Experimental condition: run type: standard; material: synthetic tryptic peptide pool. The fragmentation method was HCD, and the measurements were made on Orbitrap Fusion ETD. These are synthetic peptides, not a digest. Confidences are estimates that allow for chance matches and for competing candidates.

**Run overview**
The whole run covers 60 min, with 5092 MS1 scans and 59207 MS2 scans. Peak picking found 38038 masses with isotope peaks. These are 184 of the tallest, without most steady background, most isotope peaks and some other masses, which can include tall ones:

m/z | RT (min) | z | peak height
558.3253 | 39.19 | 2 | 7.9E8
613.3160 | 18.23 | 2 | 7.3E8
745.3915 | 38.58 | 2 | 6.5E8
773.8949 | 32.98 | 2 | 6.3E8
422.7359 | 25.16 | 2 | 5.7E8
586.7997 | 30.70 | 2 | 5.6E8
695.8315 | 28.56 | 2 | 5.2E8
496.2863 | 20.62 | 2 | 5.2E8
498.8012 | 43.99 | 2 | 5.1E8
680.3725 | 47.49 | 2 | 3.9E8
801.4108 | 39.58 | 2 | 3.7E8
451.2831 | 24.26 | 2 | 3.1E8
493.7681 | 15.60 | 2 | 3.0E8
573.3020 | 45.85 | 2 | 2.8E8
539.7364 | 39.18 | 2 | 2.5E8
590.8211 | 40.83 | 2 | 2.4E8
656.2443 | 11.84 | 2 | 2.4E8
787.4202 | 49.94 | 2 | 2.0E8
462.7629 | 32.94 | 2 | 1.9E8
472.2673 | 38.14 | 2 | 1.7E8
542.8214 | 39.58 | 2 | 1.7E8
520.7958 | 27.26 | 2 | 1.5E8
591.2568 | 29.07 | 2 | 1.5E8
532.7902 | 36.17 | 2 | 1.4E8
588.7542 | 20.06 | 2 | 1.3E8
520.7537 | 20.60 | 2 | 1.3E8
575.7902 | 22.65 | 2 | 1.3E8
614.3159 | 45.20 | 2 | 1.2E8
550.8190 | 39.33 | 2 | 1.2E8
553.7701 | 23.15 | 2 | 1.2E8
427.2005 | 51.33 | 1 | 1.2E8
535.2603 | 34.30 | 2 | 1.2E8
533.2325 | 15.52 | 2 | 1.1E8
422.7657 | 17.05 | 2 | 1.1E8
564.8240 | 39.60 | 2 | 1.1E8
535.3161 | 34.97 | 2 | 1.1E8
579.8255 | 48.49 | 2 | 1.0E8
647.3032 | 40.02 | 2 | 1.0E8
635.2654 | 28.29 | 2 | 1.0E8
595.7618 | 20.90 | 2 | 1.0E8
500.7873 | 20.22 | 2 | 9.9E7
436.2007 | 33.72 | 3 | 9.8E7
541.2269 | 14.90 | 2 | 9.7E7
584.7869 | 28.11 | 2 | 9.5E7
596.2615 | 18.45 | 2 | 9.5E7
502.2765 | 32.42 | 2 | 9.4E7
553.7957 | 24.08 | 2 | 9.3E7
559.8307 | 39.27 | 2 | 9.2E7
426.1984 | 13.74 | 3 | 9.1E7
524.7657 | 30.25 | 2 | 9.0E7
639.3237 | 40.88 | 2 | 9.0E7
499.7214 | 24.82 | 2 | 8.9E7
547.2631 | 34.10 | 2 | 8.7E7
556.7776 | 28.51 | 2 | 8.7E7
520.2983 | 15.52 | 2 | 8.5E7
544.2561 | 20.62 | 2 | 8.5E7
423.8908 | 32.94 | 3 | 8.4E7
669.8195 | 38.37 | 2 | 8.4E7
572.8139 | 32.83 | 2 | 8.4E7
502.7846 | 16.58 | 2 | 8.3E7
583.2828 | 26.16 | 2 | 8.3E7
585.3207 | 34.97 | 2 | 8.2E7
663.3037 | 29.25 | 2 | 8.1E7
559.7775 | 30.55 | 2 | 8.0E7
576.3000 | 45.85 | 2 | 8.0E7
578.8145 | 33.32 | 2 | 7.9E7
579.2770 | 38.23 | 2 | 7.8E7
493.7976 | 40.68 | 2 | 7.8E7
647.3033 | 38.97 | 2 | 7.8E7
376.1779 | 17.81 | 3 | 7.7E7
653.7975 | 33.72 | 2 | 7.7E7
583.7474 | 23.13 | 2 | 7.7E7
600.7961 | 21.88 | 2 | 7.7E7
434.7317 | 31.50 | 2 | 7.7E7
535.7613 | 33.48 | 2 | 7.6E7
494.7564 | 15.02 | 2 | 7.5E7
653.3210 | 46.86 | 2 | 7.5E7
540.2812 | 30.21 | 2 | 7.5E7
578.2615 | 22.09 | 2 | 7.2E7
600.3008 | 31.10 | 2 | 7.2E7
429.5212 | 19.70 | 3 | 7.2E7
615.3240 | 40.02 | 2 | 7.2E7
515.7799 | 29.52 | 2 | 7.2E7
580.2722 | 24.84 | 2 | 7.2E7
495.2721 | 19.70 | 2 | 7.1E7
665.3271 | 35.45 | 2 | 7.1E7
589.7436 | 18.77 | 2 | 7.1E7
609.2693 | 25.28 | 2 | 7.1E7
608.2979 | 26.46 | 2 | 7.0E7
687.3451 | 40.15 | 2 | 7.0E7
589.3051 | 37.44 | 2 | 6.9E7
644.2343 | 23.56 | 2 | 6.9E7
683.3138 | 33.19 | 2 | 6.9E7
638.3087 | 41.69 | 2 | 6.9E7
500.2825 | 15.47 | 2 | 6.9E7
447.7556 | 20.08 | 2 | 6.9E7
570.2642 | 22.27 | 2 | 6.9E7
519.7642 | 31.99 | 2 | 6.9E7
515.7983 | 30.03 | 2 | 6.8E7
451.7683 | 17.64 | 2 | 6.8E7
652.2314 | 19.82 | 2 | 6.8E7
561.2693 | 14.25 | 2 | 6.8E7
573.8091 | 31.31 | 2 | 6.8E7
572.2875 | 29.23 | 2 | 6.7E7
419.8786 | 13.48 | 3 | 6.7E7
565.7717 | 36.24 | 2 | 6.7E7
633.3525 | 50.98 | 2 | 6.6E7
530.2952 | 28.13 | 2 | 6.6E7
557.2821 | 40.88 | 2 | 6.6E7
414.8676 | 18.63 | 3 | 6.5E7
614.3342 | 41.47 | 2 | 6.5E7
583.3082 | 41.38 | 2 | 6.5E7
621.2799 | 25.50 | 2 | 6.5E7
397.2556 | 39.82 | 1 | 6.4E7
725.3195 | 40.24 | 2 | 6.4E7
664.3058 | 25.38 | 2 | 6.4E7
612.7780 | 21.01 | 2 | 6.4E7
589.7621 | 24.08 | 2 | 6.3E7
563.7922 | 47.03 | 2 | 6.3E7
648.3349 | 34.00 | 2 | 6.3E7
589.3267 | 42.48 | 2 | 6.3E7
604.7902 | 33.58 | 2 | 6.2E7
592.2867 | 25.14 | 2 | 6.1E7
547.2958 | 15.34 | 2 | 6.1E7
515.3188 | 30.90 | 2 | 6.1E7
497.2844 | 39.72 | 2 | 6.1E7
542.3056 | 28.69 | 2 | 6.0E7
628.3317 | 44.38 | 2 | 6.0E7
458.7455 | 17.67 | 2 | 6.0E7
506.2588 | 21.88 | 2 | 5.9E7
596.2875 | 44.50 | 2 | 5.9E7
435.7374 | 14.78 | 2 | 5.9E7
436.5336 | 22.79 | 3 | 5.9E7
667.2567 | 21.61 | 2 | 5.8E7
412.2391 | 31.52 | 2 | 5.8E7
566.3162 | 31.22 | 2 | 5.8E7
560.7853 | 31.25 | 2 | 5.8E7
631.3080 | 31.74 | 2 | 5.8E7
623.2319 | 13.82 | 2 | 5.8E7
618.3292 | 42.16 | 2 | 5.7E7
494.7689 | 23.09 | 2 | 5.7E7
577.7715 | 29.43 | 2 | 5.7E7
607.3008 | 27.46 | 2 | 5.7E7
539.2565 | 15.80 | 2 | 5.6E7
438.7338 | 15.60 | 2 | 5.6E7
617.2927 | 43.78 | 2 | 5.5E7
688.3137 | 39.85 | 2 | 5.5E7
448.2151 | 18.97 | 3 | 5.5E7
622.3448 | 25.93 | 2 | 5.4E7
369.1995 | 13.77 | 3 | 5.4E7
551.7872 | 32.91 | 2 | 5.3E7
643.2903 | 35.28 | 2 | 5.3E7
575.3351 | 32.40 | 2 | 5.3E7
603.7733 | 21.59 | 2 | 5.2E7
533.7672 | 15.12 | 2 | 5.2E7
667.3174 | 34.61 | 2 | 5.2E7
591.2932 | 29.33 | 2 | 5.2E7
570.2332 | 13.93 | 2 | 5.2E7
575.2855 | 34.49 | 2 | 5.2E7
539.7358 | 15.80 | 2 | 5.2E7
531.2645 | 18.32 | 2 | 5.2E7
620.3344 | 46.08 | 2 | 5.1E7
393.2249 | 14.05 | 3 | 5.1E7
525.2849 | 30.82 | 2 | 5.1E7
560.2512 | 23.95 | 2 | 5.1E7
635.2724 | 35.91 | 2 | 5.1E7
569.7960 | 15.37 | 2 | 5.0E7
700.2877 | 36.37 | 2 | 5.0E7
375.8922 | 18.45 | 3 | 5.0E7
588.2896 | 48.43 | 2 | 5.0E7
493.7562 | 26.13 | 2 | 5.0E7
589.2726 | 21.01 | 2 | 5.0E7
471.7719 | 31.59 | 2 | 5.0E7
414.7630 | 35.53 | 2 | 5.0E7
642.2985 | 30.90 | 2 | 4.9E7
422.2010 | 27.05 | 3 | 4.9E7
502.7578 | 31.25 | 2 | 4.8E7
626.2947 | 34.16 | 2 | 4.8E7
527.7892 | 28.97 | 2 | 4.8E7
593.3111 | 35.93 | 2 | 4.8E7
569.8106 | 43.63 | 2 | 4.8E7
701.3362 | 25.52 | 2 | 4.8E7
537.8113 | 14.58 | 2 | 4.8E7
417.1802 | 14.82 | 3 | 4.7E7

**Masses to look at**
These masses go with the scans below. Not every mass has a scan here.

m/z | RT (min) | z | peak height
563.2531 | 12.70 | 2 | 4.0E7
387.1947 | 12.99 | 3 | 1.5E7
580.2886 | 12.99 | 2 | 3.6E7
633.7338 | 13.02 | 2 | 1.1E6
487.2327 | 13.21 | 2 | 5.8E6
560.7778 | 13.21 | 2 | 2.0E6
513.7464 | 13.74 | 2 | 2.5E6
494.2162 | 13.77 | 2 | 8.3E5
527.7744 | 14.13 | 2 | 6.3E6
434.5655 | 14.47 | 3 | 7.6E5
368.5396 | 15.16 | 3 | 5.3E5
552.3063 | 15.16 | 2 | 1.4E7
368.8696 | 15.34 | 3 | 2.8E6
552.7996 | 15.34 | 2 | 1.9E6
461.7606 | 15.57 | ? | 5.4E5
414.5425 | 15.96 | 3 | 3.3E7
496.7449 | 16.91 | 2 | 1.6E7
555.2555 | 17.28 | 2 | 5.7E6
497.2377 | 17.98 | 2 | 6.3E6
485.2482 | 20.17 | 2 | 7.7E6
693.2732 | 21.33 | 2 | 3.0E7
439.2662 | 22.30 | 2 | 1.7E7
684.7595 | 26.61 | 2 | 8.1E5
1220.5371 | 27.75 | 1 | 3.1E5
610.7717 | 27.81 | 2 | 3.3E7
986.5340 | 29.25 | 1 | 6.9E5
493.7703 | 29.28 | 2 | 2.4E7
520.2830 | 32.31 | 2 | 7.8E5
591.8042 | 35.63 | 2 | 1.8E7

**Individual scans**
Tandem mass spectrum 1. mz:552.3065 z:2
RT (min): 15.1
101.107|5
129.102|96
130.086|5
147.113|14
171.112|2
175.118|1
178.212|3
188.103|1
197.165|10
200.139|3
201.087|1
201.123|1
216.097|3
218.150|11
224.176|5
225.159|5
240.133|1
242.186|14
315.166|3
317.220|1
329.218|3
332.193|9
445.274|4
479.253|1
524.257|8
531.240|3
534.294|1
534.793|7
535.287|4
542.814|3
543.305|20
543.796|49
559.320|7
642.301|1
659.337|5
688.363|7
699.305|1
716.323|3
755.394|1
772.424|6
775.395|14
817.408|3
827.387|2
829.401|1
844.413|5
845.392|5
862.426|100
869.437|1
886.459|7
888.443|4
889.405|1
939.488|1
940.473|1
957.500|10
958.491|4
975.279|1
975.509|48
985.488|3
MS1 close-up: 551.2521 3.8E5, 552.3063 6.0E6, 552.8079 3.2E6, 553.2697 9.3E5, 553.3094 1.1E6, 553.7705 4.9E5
Candidates, best first: {"KLSSENLNAK": "99%"}
Identified fragments:
  101.11 a1
  129.10 y1-H2O
  130.09 y1-NH3
  147.11 y1
  200.14 y2-H2O
  201.12 y2-NH3
  218.15 y2
  224.18 b2-H2O
  225.16 b2-NH3
  242.19 b2
  315.17 y3-NH3
  329.22 b3
  332.19 y3
  445.27 y4
  479.25 b9 2+
  543.31 prec-H2O 2+
  543.80 prec-NH3 2+
  559.32 y5
  659.34 b6
  688.36 y6
  755.39 b7-NH3
  772.42 b7
  775.40 y7
  844.41 y8-H2O
  845.39 y8-NH3
  862.43 y8
  869.44 b8-NH3
  886.46 b8
  939.49 b9-H2O
  940.47 b9-NH3
  957.50 b9
  958.49 y9-NH3
  975.51 y9

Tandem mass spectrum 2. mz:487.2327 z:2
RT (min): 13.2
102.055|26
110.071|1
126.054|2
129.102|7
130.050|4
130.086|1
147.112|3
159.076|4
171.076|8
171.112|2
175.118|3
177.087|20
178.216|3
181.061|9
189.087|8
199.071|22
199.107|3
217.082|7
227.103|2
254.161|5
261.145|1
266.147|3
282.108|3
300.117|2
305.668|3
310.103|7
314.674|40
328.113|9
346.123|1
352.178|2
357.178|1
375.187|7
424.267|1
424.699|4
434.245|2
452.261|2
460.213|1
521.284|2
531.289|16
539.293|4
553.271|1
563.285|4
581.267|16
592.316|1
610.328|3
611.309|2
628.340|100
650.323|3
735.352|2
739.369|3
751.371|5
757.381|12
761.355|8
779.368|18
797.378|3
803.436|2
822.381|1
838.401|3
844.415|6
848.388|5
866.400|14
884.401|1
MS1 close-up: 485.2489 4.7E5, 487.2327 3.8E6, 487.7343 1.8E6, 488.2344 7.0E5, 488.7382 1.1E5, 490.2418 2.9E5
Candidates, best first: {"ESEPRPTSA": "99%"}
Identified fragments:
  102.06 a1
  159.08 y2-H2O
  171.11 internal PT-CO
  177.09 y2
  189.09 a2
  199.07 b2-H2O
  199.11 internal PT
  217.08 b2
  227.10 internal EP
  254.16 internal PR
  266.15 y5 2+
  305.67 y6-H2O 2+
  314.67 y6 2+
  328.11 b3-H2O
  346.12 b3
  357.18 y4-H2O
  375.19 y4
  452.26 internal PRPT
  531.29 y5
  539.29 internal PRPTS
  581.27 b5-H2O
  610.33 y6-H2O
  611.31 y6-NH3
  628.34 y6
  739.37 y7-H2O
  757.38 y7
  779.37 b7-H2O
  797.38 b7
  844.42 y8
  866.40 b8-H2O
  884.40 b8

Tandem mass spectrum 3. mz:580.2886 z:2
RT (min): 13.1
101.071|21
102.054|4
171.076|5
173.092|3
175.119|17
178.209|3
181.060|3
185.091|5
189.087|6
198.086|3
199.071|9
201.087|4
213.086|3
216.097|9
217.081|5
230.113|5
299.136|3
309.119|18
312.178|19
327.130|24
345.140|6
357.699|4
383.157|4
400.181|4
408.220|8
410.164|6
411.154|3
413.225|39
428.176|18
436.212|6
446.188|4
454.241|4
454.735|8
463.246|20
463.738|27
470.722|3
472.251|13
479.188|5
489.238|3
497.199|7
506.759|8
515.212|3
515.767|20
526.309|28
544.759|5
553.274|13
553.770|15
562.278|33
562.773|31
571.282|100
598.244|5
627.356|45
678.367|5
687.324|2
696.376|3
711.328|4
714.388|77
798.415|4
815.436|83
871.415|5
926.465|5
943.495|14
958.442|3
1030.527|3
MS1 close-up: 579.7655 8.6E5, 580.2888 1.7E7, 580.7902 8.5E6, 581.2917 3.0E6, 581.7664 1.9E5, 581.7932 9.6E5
Candidates, best first: {"ESQTSTLTHR": "99%"}
Identified fragments:
  101.07 Q immonium
  102.05 a1
  175.12 y1
  189.09 a2
  198.09 internal SQ-H2O
  199.07 b2-H2O
  216.10 internal SQ
  217.08 b2
  230.11 internal QT
  312.18 y2
  327.13 b3-H2O
  345.14 b3
  357.70 y6 2+
  408.22 y7 2+
  413.23 y3
  428.18 b4-H2O
  446.19 b4
  463.25 y8-H2O 2+
  463.74 y8-NH3 2+
  472.25 y8 2+
  506.76 y9-H2O 2+
  515.21 b5-H2O
  515.77 y9 2+
  526.31 y4
  571.28 prec-H2O 2+
  627.36 y5
  696.38 y6-H2O
  714.39 y6
  798.42 y7-NH3
  815.44 y7
  926.47 y8-NH3
  943.50 y8
  1030.53 y9

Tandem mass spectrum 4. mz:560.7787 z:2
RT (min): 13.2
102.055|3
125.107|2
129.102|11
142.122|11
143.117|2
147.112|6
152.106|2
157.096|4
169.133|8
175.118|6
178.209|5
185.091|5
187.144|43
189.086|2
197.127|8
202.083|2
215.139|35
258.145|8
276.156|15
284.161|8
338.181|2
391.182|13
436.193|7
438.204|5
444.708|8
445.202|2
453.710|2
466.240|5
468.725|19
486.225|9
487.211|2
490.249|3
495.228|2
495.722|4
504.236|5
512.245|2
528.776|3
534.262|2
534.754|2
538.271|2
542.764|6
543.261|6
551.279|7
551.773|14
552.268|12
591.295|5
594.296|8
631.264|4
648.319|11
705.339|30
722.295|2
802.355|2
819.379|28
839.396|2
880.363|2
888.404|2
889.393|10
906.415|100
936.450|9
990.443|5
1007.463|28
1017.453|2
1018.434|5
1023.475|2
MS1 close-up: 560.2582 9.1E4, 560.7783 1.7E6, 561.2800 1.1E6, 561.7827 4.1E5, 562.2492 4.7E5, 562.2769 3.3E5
Candidates, best first: {"LTSNGGTVDEK": "99%"}
Identified fragments:
  102.06 E immonium
  129.10 y1-H2O
  147.11 y1
  187.14 a2
  189.09 internal TS
  197.13 b2-H2O
  202.08 internal SN
  215.14 b2
  258.15 y2-H2O
  276.16 y2
  284.16 b3-H2O
  391.18 y3
  444.71 y9-H2O 2+
  445.20 y9-NH3 2+
  453.71 y9 2+
  490.25 y4
  495.23 y10-H2O 2+
  495.72 y10-NH3 2+
  504.24 y10 2+
  512.25 b6-H2O
  551.77 prec-H2O 2+
  552.27 prec-NH3 2+
  591.30 y5
  648.32 y6
  705.34 y7
  802.36 y8-NH3
  819.38 y8
  888.40 y9-H2O
  889.39 y9-NH3
  906.42 y9
  990.44 y10-NH3
  1007.46 y10

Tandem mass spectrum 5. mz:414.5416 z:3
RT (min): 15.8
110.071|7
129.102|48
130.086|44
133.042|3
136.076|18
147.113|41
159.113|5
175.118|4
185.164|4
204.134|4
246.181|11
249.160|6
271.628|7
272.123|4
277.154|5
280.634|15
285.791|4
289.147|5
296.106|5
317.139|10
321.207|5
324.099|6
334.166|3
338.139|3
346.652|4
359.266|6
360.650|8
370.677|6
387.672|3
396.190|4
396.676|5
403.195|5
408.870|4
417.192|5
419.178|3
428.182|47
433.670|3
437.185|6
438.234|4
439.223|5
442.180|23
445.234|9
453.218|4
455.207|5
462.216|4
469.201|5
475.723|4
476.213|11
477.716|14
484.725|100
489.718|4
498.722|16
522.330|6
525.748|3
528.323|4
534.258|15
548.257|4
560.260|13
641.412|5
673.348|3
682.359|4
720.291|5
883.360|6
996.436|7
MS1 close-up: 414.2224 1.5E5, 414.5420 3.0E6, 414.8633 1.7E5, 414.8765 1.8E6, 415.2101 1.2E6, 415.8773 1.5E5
Candidates, best first: {"RC[Carbamidomethyl]KDC[Carbamidomethyl]YLVK": "99%"}
Identified fragments:
  129.10 y1-H2O
  130.09 y1-NH3
  133.04 C(cam) immonium
  136.08 Y immonium
  147.11 y1
  246.18 y2
  249.16 internal YL-CO
  271.63 b4-H2O 2+
  272.12 b4-NH3 2+
  277.15 internal YL
  280.63 b4 2+
  289.15 a2
  296.11 internal C[Carbamidomethyl]Y-CO
  317.14 b2
  324.10 internal C[Carbamidomethyl]Y
  359.27 y3
  360.65 b5 2+
  408.87 prec-NH3 3+
  433.67 b6-NH3 2+
  437.19 internal C[Carbamidomethyl]YL
  442.18 b6 2+
  445.23 b3
  489.72 b7-H2O 2+
  498.72 b7 2+
  522.33 y4
  534.26 y8-H2O 2+
  548.26 b8 2+
  560.26 b4
  682.36 y5
  720.29 b5
  883.36 b6
  996.44 b7

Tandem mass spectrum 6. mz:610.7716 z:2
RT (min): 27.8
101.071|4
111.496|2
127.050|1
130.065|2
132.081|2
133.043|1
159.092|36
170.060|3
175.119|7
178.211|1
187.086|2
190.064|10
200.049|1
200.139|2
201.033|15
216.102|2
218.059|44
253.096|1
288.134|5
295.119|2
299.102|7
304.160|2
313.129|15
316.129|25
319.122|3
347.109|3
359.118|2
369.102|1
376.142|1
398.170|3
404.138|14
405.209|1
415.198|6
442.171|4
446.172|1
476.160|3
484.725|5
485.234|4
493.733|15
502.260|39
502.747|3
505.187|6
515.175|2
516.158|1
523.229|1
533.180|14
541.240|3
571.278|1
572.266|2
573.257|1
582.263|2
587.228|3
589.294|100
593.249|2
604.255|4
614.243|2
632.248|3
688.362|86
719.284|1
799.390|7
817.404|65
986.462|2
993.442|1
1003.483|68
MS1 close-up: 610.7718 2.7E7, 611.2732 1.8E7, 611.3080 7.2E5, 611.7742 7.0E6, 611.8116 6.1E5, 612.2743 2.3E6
Candidates, best first: {"GC[Carbamidomethyl]WEVSPTER": "99%"}
Identified fragments:
  133.04 C(cam) immonium
  159.09 W immonium
  175.12 y1
  190.06 a2
  200.05 b2-H2O
  218.06 b2
  288.13 internal WE-CO
  304.16 y2
  316.13 internal WE
  376.14 a3
  404.14 b3
  405.21 y3
  415.20 internal WEV
  476.16 internal C[Carbamidomethyl]WE
  485.23 y4-NH3
  493.73 y8-NH3 2+
  502.26 y4
  505.19 a4
  515.18 b4-H2O
  533.18 b4
  571.28 y5-H2O
  572.27 y5-NH3
  573.26 y9-H2O 2+
  582.26 y9 2+
  589.29 y5
  604.26 a5
  614.24 b5-H2O
  632.25 b5
  688.36 y6
  719.28 b6
  799.39 y7-H2O
  817.40 y7
  986.46 y8-NH3
  1003.48 y8

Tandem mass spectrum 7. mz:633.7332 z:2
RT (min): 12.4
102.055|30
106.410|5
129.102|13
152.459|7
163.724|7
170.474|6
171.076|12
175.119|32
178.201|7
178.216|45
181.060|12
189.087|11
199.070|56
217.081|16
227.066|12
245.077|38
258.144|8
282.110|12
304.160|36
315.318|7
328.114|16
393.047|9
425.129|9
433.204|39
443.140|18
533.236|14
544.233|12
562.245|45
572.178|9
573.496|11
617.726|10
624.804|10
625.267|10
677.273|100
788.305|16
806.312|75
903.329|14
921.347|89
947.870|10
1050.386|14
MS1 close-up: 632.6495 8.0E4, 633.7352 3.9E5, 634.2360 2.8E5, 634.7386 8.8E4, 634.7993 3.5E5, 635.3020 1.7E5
Candidates, best first: {"ESEDEDEEER": "99%"}
Identified fragments:
  102.06 a1
  175.12 y1
  189.09 a2
  199.07 b2-H2O
  217.08 b2
  227.07 internal ED-H2O
  245.08 internal ED
  304.16 y2
  328.11 b3-H2O
  433.20 y3
  443.14 b4-H2O
  544.23 y4-H2O
  562.25 y4
  572.18 b5-H2O
  677.27 y5
  788.31 y6-H2O
  806.31 y6
  903.33 y7-H2O
  921.35 y7
  1050.39 y8

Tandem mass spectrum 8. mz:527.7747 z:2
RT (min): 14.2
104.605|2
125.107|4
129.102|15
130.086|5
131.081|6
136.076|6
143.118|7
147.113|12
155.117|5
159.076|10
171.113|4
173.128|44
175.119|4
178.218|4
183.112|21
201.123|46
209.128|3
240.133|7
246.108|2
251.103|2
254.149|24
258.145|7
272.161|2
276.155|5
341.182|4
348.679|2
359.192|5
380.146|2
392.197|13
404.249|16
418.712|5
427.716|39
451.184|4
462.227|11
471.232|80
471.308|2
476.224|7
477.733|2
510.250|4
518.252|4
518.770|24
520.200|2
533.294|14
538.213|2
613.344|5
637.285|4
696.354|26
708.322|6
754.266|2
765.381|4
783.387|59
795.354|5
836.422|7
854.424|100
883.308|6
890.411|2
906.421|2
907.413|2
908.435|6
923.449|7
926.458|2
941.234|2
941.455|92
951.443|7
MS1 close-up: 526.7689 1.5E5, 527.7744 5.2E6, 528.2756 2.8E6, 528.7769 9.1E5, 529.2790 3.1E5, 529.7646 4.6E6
Candidates, best first: {"LSASYEKEK": "99%"}
Identified fragments:
  129.10 y1-H2O
  130.09 y1-NH3
  131.08 internal SA-CO
  136.08 Y immonium
  147.11 y1
  159.08 internal SA
  173.13 a2
  183.11 b2-H2O
  201.12 b2
  246.11 internal SAS
  251.10 internal SY
  254.15 b3-H2O
  258.15 y2-H2O
  272.16 b3
  276.16 y2
  341.18 b4-H2O
  348.68 y5 2+
  359.19 b4
  380.15 internal SYE
  392.20 y6 2+
  404.25 y3
  418.71 y7-H2O 2+
  427.72 y7 2+
  451.18 internal ASYE
  462.23 y8-H2O 2+
  471.23 y8 2+
  518.77 prec-H2O 2+
  533.29 y4
  696.35 y5
  765.38 y6-H2O
  783.39 y6
  854.42 y7
  908.44 b8
  923.45 y8-H2O
  941.46 y8

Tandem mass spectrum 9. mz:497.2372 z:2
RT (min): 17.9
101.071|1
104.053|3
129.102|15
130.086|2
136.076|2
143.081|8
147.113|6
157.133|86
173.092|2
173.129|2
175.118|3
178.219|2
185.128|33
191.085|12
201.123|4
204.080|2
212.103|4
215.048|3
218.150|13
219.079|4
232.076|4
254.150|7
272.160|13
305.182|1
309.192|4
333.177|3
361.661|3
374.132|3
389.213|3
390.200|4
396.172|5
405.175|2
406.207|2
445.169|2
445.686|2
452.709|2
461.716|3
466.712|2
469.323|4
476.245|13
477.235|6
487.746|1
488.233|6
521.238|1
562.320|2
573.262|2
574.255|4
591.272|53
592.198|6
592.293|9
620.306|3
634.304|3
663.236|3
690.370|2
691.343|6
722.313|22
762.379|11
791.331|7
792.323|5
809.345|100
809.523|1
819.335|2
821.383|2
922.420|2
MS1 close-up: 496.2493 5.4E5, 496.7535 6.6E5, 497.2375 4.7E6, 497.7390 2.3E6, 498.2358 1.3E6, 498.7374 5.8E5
Candidates, best first: {"ALSMNSGN[Deamidated]AK": "90%", "ALSMN[Deamidated]SGNAK": "10%"}
Identified fragments for the first candidate:
  104.05 M immonium
  129.10 y1-H2O
  130.09 y1-NH3
  147.11 y1
  157.13 a2
  185.13 b2
  191.09 internal SM-CO
  201.12 y2-NH3
  218.15 y2
  219.08 internal SM
  254.15 b3-H2O
  272.16 b3
  333.18 y3
  361.66 y7 2+
  374.13 internal NSGN[Deamidated]
  390.20 y4
  396.17 y8-H2O 2+
  405.18 y8 2+
  452.71 y9-H2O 2+
  461.72 y9 2+
  477.24 y5
  488.23 prec-H2O 2+
  573.26 y6-H2O
  591.27 y6
  722.31 y7
  791.33 y8-H2O
  792.32 y8-NH3
  809.35 y8
  922.42 y9

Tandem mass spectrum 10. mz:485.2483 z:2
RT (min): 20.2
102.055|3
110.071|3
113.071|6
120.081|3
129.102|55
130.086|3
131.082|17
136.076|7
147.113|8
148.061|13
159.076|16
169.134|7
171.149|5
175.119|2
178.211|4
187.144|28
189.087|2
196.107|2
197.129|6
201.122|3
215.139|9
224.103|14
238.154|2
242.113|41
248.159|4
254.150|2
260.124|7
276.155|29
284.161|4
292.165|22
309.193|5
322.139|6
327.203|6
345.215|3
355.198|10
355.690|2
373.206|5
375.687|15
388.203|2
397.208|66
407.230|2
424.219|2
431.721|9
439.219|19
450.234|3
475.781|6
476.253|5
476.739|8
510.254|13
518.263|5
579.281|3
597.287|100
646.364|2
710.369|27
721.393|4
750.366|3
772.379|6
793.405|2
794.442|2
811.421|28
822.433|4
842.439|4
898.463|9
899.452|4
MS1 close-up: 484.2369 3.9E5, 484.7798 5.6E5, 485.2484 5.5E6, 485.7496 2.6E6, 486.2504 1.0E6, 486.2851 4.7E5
Candidates, best first: {"ASTISAYKE": "99%"}
Identified fragments:
  102.06 E immonium
  131.08 a2
  136.08 Y immonium
  148.06 y1
  159.08 b2
  187.14 internal TI-CO
  189.09 internal ST
  197.13 internal TI-H2O
  201.12 internal IS
  215.14 internal TI
  242.11 b3-H2O
  260.12 b3
  276.16 y2
  292.17 internal YK
  322.14 internal SAY
  345.22 a4
  355.20 b4-H2O
  355.69 y6 2+
  373.21 b4
  397.21 y7-H2O 2+
  439.22 y3
  450.23 internal SAYK
  476.74 prec-NH3 2+
  510.25 y4
  579.28 y5-H2O
  597.29 y5
  710.37 y6
  793.41 y7-H2O
  794.44 a8
  811.42 y7
  822.43 b8

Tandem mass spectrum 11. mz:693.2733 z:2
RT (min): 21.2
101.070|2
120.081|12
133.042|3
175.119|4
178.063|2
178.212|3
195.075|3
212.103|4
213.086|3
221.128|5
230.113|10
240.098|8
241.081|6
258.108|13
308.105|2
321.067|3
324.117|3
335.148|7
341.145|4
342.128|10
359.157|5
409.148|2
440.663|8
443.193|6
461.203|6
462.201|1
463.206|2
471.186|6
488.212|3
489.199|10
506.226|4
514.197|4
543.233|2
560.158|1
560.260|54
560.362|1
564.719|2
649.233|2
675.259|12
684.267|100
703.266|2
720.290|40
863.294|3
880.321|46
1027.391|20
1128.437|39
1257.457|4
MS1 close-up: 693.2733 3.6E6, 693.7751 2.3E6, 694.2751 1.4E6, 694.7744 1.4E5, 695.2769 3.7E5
Candidates, best first: {"QETFC[Carbamidomethyl]C[Carbamidomethyl]PQC[Carbamidomethyl]R": "99%"}
Identified fragments:
  101.07 a1
  120.08 F immonium
  133.04 C(cam) immonium
  175.12 y1
  230.11 a2
  240.10 b2-H2O
  241.08 b2-NH3
  258.11 b2
  308.11 internal FC[Carbamidomethyl]
  321.07 internal C[Carbamidomethyl]C[Carbamidomethyl]
  335.15 y2
  341.15 b3-H2O
  342.13 b3-NH3
  359.16 b3
  409.15 internal TFC[Carbamidomethyl]
  440.66 y6 2+
  463.21 y3
  488.21 b4-H2O
  489.20 b4-NH3
  506.23 b4
  514.20 y7 2+
  543.23 y4-NH3
  560.26 y4
  564.72 y8 2+
  649.23 b5-NH3
  684.27 prec-H2O 2+
  703.27 y5-NH3
  720.29 y5
  863.29 y6-NH3
  880.32 y6
  1027.39 y7
  1128.44 y8

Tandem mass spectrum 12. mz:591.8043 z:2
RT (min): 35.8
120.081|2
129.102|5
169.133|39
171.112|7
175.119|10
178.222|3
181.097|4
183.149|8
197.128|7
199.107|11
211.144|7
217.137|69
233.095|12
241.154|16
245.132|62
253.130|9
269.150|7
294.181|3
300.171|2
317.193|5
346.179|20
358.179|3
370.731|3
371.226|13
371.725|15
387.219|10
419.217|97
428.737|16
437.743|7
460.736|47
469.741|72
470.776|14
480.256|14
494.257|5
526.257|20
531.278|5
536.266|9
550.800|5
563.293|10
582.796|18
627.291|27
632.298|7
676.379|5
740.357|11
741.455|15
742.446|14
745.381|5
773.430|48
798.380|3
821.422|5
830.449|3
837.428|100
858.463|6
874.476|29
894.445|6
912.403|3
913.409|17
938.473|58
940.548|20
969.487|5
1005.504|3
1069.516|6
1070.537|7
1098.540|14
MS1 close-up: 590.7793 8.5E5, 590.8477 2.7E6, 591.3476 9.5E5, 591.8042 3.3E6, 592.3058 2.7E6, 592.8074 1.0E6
Candidates, best first: {"LMTPIM[Oxidation]YAAR": "99%"}
Identified fragments:
  171.11 internal TP-CO
  175.12 y1
  181.10 internal TP-H2O
  183.15 internal PI-CO
  199.11 internal TP
  211.14 internal PI
  217.14 a2
  233.10 internal MT
  245.13 b2
  317.19 y3
  346.18 b3
  358.18 internal PIM[Oxidation]
  387.22 y7-CH4SO 2+
  419.22 y7 2+
  437.74 y8-CH4SO 2+
  460.74 y8-H2O 2+
  469.74 y8 2+
  480.26 y4
  526.26 y9-H2O 2+
  563.29 y5-CH4SO
  582.80 prec-H2O 2+
  627.29 y5
  676.38 y6-CH4SO
  773.43 y7-CH4SO
  837.43 y7
  874.48 y8-CH4SO
  938.47 y8
  1005.50 y9-CH4SO
  1069.52 y9

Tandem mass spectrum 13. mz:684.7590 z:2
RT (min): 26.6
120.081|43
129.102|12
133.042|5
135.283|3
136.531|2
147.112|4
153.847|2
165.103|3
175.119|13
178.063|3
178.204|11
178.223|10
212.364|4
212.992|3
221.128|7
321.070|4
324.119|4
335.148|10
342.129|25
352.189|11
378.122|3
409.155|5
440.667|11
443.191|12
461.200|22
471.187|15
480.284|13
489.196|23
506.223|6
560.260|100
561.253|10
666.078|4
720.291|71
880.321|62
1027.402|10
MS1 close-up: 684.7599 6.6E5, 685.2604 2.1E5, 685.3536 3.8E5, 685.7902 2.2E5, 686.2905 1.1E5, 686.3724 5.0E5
Compared with scan 11, this peptide measures about 17.03 Da lighter. Shared peaks include that scan's y1, y2, y4, y5, y6, y6 2+ and y7. Moved by the same mass: that scan's b3 to 342.13, b4 to 489.20.
Candidates, best first: {"[Gln->pyro-Glu]-QETFC[Carbamidomethyl]C[Carbamidomethyl]PQC[Carbamidomethyl]R": "99%"}
Identified fragments:
  120.08 F immonium
  133.04 C(cam) immonium
  175.12 y1
  321.07 internal C[Carbamidomethyl]C[Carbamidomethyl]
  324.12 b3-H2O
  335.15 y2
  342.13 b3
  409.16 internal TFC[Carbamidomethyl]
  440.67 y6 2+
  461.20 a4
  471.19 b4-H2O
  489.20 b4
  560.26 y4
  720.29 y5
  880.32 y6
  1027.40 y7

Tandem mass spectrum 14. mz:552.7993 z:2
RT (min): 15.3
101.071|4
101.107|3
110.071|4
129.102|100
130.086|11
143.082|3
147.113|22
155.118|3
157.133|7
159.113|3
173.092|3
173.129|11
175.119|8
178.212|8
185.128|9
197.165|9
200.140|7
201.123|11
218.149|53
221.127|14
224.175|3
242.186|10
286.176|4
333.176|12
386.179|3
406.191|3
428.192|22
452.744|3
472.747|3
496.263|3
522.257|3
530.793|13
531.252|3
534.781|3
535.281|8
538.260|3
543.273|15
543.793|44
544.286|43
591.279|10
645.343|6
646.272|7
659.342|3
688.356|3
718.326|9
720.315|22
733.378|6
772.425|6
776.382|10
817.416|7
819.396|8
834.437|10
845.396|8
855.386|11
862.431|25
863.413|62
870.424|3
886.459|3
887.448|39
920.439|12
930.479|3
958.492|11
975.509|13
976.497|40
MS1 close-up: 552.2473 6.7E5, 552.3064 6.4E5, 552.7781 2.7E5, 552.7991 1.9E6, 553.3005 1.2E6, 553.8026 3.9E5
Compared with scan 1, the neutral mass is about 0.99 Da heavier. Shared peaks include that scan's b2, b6, b7, y1 and y2. Moved by the same mass: scan 1's b8 to 887.45, b9 to 958.49, y3 to 333.18, y7 to 776.38, y8 to 863.41.
Candidates, best first: {"KLSSENLN[Deamidated]AK": "99%"}
Identified fragments:
  101.11 a1
  129.10 y1-H2O
  130.09 y1-NH3
  147.11 y1
  200.14 y2-H2O
  201.12 y2-NH3
  218.15 y2
  224.18 b2-H2O
  242.19 b2
  333.18 y3
  543.27 y5-NH3
  543.79 prec-H2O 2+
  544.29 prec-NH3 2+
  659.34 b6
  772.43 b7
  776.38 y7
  845.40 y8-H2O
  863.41 y8
  870.42 b8-NH3
  887.45 b8
  930.48 a9
  958.49 b9
  976.50 y9

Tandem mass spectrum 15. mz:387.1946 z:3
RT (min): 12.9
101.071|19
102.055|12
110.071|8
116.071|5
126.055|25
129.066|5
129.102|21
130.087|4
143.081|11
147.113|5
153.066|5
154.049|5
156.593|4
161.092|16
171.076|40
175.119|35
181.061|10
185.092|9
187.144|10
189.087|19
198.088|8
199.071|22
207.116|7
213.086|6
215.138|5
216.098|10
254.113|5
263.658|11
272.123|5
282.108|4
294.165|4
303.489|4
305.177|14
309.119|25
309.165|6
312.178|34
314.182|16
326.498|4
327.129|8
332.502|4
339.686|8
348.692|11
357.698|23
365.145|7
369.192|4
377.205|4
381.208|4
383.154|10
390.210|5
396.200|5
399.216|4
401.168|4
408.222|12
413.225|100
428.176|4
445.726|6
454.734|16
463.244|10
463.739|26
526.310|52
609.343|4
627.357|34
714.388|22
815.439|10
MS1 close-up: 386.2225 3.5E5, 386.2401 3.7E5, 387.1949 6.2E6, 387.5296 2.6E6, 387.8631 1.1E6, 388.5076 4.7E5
The same neutral mass as scan 3, at another charge and at about the same time. The peaks in common include scan 3's y2, y3, y4, y5, y6, y6 2+, y7 and y7 2+.
Candidates, best first: {"ESQTSTLTHR": "99%"}
Identified fragments:
  101.07 Q immonium
  102.06 a1
  110.07 H immonium
  156.59 y2 2+
  175.12 y1
  187.14 internal TL-CO
  189.09 a2
  198.09 internal SQ-H2O
  199.07 b2-H2O
  207.12 y3 2+
  215.14 internal TL
  216.10 internal SQ
  263.66 y4 2+
  294.17 y2-H2O
  305.18 y5-H2O 2+
  312.18 y2
  314.18 y5 2+
  327.13 b3-H2O
  348.69 y6-H2O 2+
  357.70 y6 2+
  396.20 y3-NH3
  399.22 y7-H2O 2+
  408.22 y7 2+
  413.23 y3
  428.18 b4-H2O
  463.24 y8-H2O 2+
  463.74 y8-NH3 2+
  526.31 y4
  609.34 y5-H2O
  627.36 y5
  714.39 y6
  815.44 y7

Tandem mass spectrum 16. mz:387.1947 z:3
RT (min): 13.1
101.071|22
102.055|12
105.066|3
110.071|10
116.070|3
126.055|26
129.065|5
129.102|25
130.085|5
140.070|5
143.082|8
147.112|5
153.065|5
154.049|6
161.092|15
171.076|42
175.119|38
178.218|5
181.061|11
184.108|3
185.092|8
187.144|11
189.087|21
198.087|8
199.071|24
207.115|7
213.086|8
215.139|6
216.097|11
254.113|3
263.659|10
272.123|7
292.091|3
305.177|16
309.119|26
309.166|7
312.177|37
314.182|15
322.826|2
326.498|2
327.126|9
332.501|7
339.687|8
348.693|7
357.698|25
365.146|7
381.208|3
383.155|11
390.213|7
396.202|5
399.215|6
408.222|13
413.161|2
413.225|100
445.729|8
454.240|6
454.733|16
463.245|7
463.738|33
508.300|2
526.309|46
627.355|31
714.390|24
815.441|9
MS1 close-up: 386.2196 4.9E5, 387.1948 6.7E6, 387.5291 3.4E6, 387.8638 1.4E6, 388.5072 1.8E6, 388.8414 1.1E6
The same precursor as scan 15 and at about the same time. The peaks in common include scan 15's y4, y4 2+, y5, y5 2+, y6, y6 2+, y7 and y7 2+.
Candidates, best first: {"ESQTSTLTHR": "99%"}
Identified fragments:
  101.07 Q immonium
  102.06 a1
  110.07 H immonium
  175.12 y1
  187.14 internal TL-CO
  189.09 a2
  198.09 internal SQ-H2O
  199.07 b2-H2O
  207.12 y3 2+
  215.14 internal TL
  216.10 internal SQ
  263.66 y4 2+
  305.18 y5-H2O 2+
  312.18 y2
  314.18 y5 2+
  327.13 b3-H2O
  348.69 y6-H2O 2+
  357.70 y6 2+
  396.20 y3-NH3
  399.22 y7-H2O 2+
  408.22 y7 2+
  413.23 y3
  463.25 y8-H2O 2+
  463.74 y8-NH3 2+
  508.30 y4-H2O
  526.31 y4
  627.36 y5
  714.39 y6
  815.44 y7

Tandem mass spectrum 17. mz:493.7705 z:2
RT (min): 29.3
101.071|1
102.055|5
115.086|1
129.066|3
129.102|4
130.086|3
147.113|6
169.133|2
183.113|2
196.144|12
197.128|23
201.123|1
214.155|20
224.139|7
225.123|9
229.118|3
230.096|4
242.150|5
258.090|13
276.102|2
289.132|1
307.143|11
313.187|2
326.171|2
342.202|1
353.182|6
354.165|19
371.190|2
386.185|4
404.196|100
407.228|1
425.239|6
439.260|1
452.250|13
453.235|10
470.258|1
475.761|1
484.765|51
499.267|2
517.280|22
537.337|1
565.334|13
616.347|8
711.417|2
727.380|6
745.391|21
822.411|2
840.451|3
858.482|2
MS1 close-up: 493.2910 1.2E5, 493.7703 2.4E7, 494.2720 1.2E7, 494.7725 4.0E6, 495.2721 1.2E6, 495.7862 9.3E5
Candidates, best first: {"QIEVIPC[Carbamidomethyl]K": "99%"}
Identified fragments:
  101.07 a1
  102.06 E immonium
  129.10 y1-H2O
  130.09 y1-NH3
  147.11 y1
  201.12 internal EV-CO
  214.16 a2
  224.14 b2-H2O
  225.12 b2-NH3
  229.12 internal EV
  230.10 internal PC[Carbamidomethyl]-CO
  242.15 b2
  258.09 internal PC[Carbamidomethyl]
  289.13 y2-H2O
  307.14 y2
  342.20 internal IEV
  353.18 b3-H2O
  354.17 b3-NH3
  371.19 b3
  386.19 y3-H2O
  404.20 y3
  439.26 internal EVIP
  452.25 b4-H2O
  453.24 b4-NH3
  470.26 b4
  484.77 prec-H2O 2+
  499.27 y4-H2O
  517.28 y4
  565.33 b5-H2O
  616.35 y5
  727.38 y6-H2O
  745.39 y6
  822.41 b7-H2O
  858.48 y7

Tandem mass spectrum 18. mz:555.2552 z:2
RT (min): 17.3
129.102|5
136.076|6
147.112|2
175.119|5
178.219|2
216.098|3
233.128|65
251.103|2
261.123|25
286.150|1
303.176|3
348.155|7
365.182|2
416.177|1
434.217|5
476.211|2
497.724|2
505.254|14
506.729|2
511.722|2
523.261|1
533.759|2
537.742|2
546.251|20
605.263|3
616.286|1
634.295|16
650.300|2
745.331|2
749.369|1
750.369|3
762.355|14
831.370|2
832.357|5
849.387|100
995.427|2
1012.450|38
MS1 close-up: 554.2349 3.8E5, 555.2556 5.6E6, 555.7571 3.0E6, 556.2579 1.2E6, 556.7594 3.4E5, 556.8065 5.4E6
Candidates, best first: {"PYSQEAMQR": "99%"}
Identified fragments:
  136.08 Y immonium
  175.12 y1
  216.10 internal SQ
  233.13 a2
  251.10 internal YS
  261.12 b2
  286.15 y2-NH3
  303.18 y2
  348.16 b3
  416.18 internal SQEA
  434.22 y3
  476.21 b4
  497.72 y8-H2O 2+
  505.25 y4
  506.73 y8 2+
  546.25 prec-H2O 2+
  616.29 y5-H2O
  634.30 y5
  745.33 y6-NH3
  762.36 y6
  831.37 y7-H2O
  832.36 y7-NH3
  849.39 y7
  995.43 y8-NH3
  1012.45 y8

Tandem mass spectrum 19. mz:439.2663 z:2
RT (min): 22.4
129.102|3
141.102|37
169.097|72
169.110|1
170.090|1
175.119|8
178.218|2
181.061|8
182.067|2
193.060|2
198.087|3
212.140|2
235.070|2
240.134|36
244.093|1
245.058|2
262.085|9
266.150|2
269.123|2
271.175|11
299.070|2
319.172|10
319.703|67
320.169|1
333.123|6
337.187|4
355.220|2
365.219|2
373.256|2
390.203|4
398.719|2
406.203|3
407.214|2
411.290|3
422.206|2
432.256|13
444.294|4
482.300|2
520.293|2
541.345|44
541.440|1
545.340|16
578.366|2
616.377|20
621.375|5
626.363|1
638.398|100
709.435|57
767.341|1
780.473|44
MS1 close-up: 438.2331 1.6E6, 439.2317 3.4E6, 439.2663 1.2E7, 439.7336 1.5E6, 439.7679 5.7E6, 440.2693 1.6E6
Candidates, best first: {"PAAPPAVVR": "99%"}
Identified fragments:
  141.10 a2
  169.10 b2
  175.12 y1
  212.14 a3
  240.13 b3
  266.15 internal APP
  271.18 y5 2+
  319.17 b4-H2O
  319.70 y6 2+
  337.19 b4
  355.22 y7 2+
  365.22 internal PPAV
  373.26 y3
  444.29 y4
  541.35 y5
  621.38 y6-NH3
  638.40 y6
  709.44 y7
  780.47 y8

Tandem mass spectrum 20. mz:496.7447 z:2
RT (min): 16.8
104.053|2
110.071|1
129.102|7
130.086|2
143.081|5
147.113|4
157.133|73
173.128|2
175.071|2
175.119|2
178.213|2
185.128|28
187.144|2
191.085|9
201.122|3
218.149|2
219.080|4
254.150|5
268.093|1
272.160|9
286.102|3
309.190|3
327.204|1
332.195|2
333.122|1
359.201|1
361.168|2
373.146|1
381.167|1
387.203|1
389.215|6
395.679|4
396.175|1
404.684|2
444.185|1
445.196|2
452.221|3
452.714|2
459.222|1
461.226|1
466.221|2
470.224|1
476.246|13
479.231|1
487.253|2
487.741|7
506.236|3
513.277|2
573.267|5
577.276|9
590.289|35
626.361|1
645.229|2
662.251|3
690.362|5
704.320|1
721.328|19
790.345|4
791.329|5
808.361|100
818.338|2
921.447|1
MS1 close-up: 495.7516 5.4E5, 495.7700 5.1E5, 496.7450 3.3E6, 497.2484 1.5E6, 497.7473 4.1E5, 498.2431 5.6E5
Compared with scan 9, this peptide measures about 0.98 Da lighter. The peaks in common include scan 9's b2, b3, y1 and y2. Shifted by that mass: that scan's y3 to 332.20, y4 to 389.22, y5 to 476.25, y6 to 590.29, y7 to 721.33.
Candidates, best first: {"ALSMNSGNAK": "99%"}
Identified fragments:
  104.05 M immonium
  129.10 y1-H2O
  130.09 y1-NH3
  147.11 y1
  157.13 a2
  185.13 b2
  191.09 internal SM-CO
  201.12 y2-NH3
  218.15 y2
  219.08 internal SM
  254.15 b3-H2O
  272.16 b3
  332.20 y3
  333.12 internal SMN
  361.17 y7 2+
  373.15 internal NSGN
  389.22 y4
  395.68 y8-H2O 2+
  396.18 y8-NH3 2+
  404.68 y8 2+
  452.22 y9-H2O 2+
  452.71 y9-NH3 2+
  459.22 y5-NH3
  461.23 y9 2+
  476.25 y5
  487.74 prec-H2O 2+
  573.27 y6-NH3
  590.29 y6
  721.33 y7
  790.35 y8-H2O
  791.33 y8-NH3
  808.36 y8
  921.45 y9

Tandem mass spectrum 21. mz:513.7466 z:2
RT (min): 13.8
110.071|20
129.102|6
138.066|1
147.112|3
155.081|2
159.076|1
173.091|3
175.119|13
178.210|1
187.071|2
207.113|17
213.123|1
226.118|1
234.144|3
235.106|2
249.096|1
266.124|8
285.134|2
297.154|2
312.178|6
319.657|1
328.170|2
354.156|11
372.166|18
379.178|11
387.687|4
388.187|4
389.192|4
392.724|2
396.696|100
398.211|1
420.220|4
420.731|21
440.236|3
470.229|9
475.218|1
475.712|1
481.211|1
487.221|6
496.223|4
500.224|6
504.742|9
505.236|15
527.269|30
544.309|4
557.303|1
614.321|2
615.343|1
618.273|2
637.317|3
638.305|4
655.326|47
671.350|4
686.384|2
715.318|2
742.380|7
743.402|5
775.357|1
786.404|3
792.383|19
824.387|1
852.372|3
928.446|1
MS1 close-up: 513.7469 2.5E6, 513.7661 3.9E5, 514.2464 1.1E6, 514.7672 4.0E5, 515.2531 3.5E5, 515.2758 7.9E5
Candidates, best first: {"SFHQSQHR": "99%"}
Identified fragments:
  110.07 H immonium
  175.12 y1
  207.11 a2
  235.11 b2
  266.12 internal HQ
  285.13 internal FH
  312.18 y2
  319.66 y5-NH3 2+
  328.17 y5 2+
  354.16 b3-H2O
  372.17 b3
  387.69 y6-H2O 2+
  388.19 y6-NH3 2+
  396.70 y6 2+
  440.24 y3
  470.23 y7 2+
  481.21 internal HQSQ
  500.22 b4
  504.74 prec-H2O 2+
  505.24 prec-NH3 2+
  527.27 y4
  637.32 y5-H2O
  638.31 y5-NH3
  655.33 y5
  715.32 b6
  775.36 y6-NH3
  792.38 y6
  824.39 a7
  852.37 b7

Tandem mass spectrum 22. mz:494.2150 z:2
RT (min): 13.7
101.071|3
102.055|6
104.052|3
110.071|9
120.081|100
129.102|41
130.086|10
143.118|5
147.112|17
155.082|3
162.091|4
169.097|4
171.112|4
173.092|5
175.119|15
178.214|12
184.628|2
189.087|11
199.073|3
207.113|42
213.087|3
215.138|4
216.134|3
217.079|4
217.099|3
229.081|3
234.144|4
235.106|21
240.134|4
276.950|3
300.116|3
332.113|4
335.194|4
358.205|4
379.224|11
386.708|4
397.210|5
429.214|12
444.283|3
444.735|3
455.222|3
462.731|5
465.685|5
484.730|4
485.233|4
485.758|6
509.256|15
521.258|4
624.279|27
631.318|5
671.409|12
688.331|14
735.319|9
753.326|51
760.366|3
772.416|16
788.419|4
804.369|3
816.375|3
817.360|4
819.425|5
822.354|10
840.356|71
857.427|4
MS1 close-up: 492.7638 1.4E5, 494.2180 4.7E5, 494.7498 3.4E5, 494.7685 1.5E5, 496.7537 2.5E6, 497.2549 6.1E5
Candidates, best first: {"FSEDSSTSK": "95%"}
Identified fragments:
  102.06 E immonium
  120.08 F immonium
  129.10 y1-H2O
  130.09 y1-NH3
  147.11 y1
  189.09 internal ST
  199.07 internal SE-H2O
  207.11 a2
  216.13 y2-H2O
  217.08 internal SE
  217.10 b2-H2O
  234.14 y2
  235.11 b2
  332.11 internal SED
  335.19 y3
  509.26 y5
  624.28 y6
  735.32 y7-H2O
  753.33 y7
  822.35 y8-H2O
  840.36 y8

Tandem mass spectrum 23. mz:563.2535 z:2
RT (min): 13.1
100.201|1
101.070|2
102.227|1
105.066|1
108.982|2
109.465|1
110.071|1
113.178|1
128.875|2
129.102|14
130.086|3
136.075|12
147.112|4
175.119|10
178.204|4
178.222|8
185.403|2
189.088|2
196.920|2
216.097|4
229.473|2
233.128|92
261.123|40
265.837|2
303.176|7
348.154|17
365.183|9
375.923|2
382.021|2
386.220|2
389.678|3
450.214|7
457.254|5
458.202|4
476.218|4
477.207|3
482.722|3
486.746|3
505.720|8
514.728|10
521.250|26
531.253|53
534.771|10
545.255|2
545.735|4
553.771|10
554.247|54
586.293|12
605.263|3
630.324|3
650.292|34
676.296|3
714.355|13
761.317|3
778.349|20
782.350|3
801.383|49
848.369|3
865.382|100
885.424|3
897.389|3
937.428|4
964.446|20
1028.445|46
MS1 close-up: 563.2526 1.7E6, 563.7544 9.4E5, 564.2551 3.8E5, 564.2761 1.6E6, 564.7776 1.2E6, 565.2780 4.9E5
Compared with scan 18, this peptide measures about 16.00 Da heavier. The peaks in common include scan 18's b2, b3, b4, y1 and y2. Moved by the same mass: scan 18's y3 to 450.21, y4 to 521.25, y5 to 650.29, y6 to 778.35, y7 to 865.38.
Candidates, best first: {"PYSQEAM[Oxidation]QR": "99%"}
Identified fragments:
  101.07 Q immonium
  136.08 Y immonium
  175.12 y1
  216.10 internal SQ
  233.13 a2
  261.12 b2
  303.18 y2
  348.15 b3
  386.22 y3-CH4SO
  389.68 y6 2+
  450.21 y3
  457.25 y4-CH4SO
  458.20 b4-H2O
  476.22 b4
  482.72 y8-CH4SO 2+
  505.72 y8-H2O 2+
  514.73 y8 2+
  521.25 y4
  531.25 prec-CH4SO 2+
  554.25 prec-H2O 2+
  586.29 y5-CH4SO
  605.26 b5
  650.29 y5
  676.30 b6
  714.36 y6-CH4SO
  761.32 y6-NH3
  778.35 y6
  801.38 y7-CH4SO
  865.38 y7
  964.45 y8-CH4SO
  1028.45 y8

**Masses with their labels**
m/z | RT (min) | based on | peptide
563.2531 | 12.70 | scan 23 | PYSQEAM[Oxidation]QR
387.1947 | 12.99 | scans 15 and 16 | ESQTSTLTHR
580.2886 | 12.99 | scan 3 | ESQTSTLTHR
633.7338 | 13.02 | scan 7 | ESEDEDEEER
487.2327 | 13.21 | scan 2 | ESEPRPTSA
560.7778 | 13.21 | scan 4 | LTSNGGTVDEK
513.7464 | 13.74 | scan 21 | SFHQSQHR
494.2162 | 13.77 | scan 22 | FSEDSSTSK
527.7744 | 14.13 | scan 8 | LSASYEKEK
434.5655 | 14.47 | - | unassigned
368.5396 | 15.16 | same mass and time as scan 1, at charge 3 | KLSSENLNAK
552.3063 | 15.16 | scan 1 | KLSSENLNAK
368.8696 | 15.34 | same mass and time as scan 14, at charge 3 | KLSSENLN[Deamidated]AK
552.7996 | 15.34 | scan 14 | KLSSENLN[Deamidated]AK
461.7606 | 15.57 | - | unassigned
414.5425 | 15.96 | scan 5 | RC[Carbamidomethyl]KDC[Carbamidomethyl]YLVK
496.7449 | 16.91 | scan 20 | ALSMNSGNAK
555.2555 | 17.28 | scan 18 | PYSQEAMQR
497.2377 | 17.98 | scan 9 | ALSMNSGN[Deamidated]AK (site uncertain)
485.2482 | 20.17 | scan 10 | ASTISAYKE
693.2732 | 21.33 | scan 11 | QETFC[Carbamidomethyl]C[Carbamidomethyl]PQC[Carbamidomethyl]R
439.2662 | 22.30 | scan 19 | PAAPPAVVR
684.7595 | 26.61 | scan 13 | [Gln->pyro-Glu]-QETFC[Carbamidomethyl]C[Carbamidomethyl]PQC[Carbamidomethyl]R
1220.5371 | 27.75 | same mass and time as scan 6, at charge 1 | GC[Carbamidomethyl]WEVSPTER
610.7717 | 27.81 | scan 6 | GC[Carbamidomethyl]WEVSPTER
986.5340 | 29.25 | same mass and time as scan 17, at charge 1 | QIEVIPC[Carbamidomethyl]K
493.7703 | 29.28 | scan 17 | QIEVIPC[Carbamidomethyl]K
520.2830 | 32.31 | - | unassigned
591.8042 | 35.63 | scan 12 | LMTPIM[Oxidation]YAAR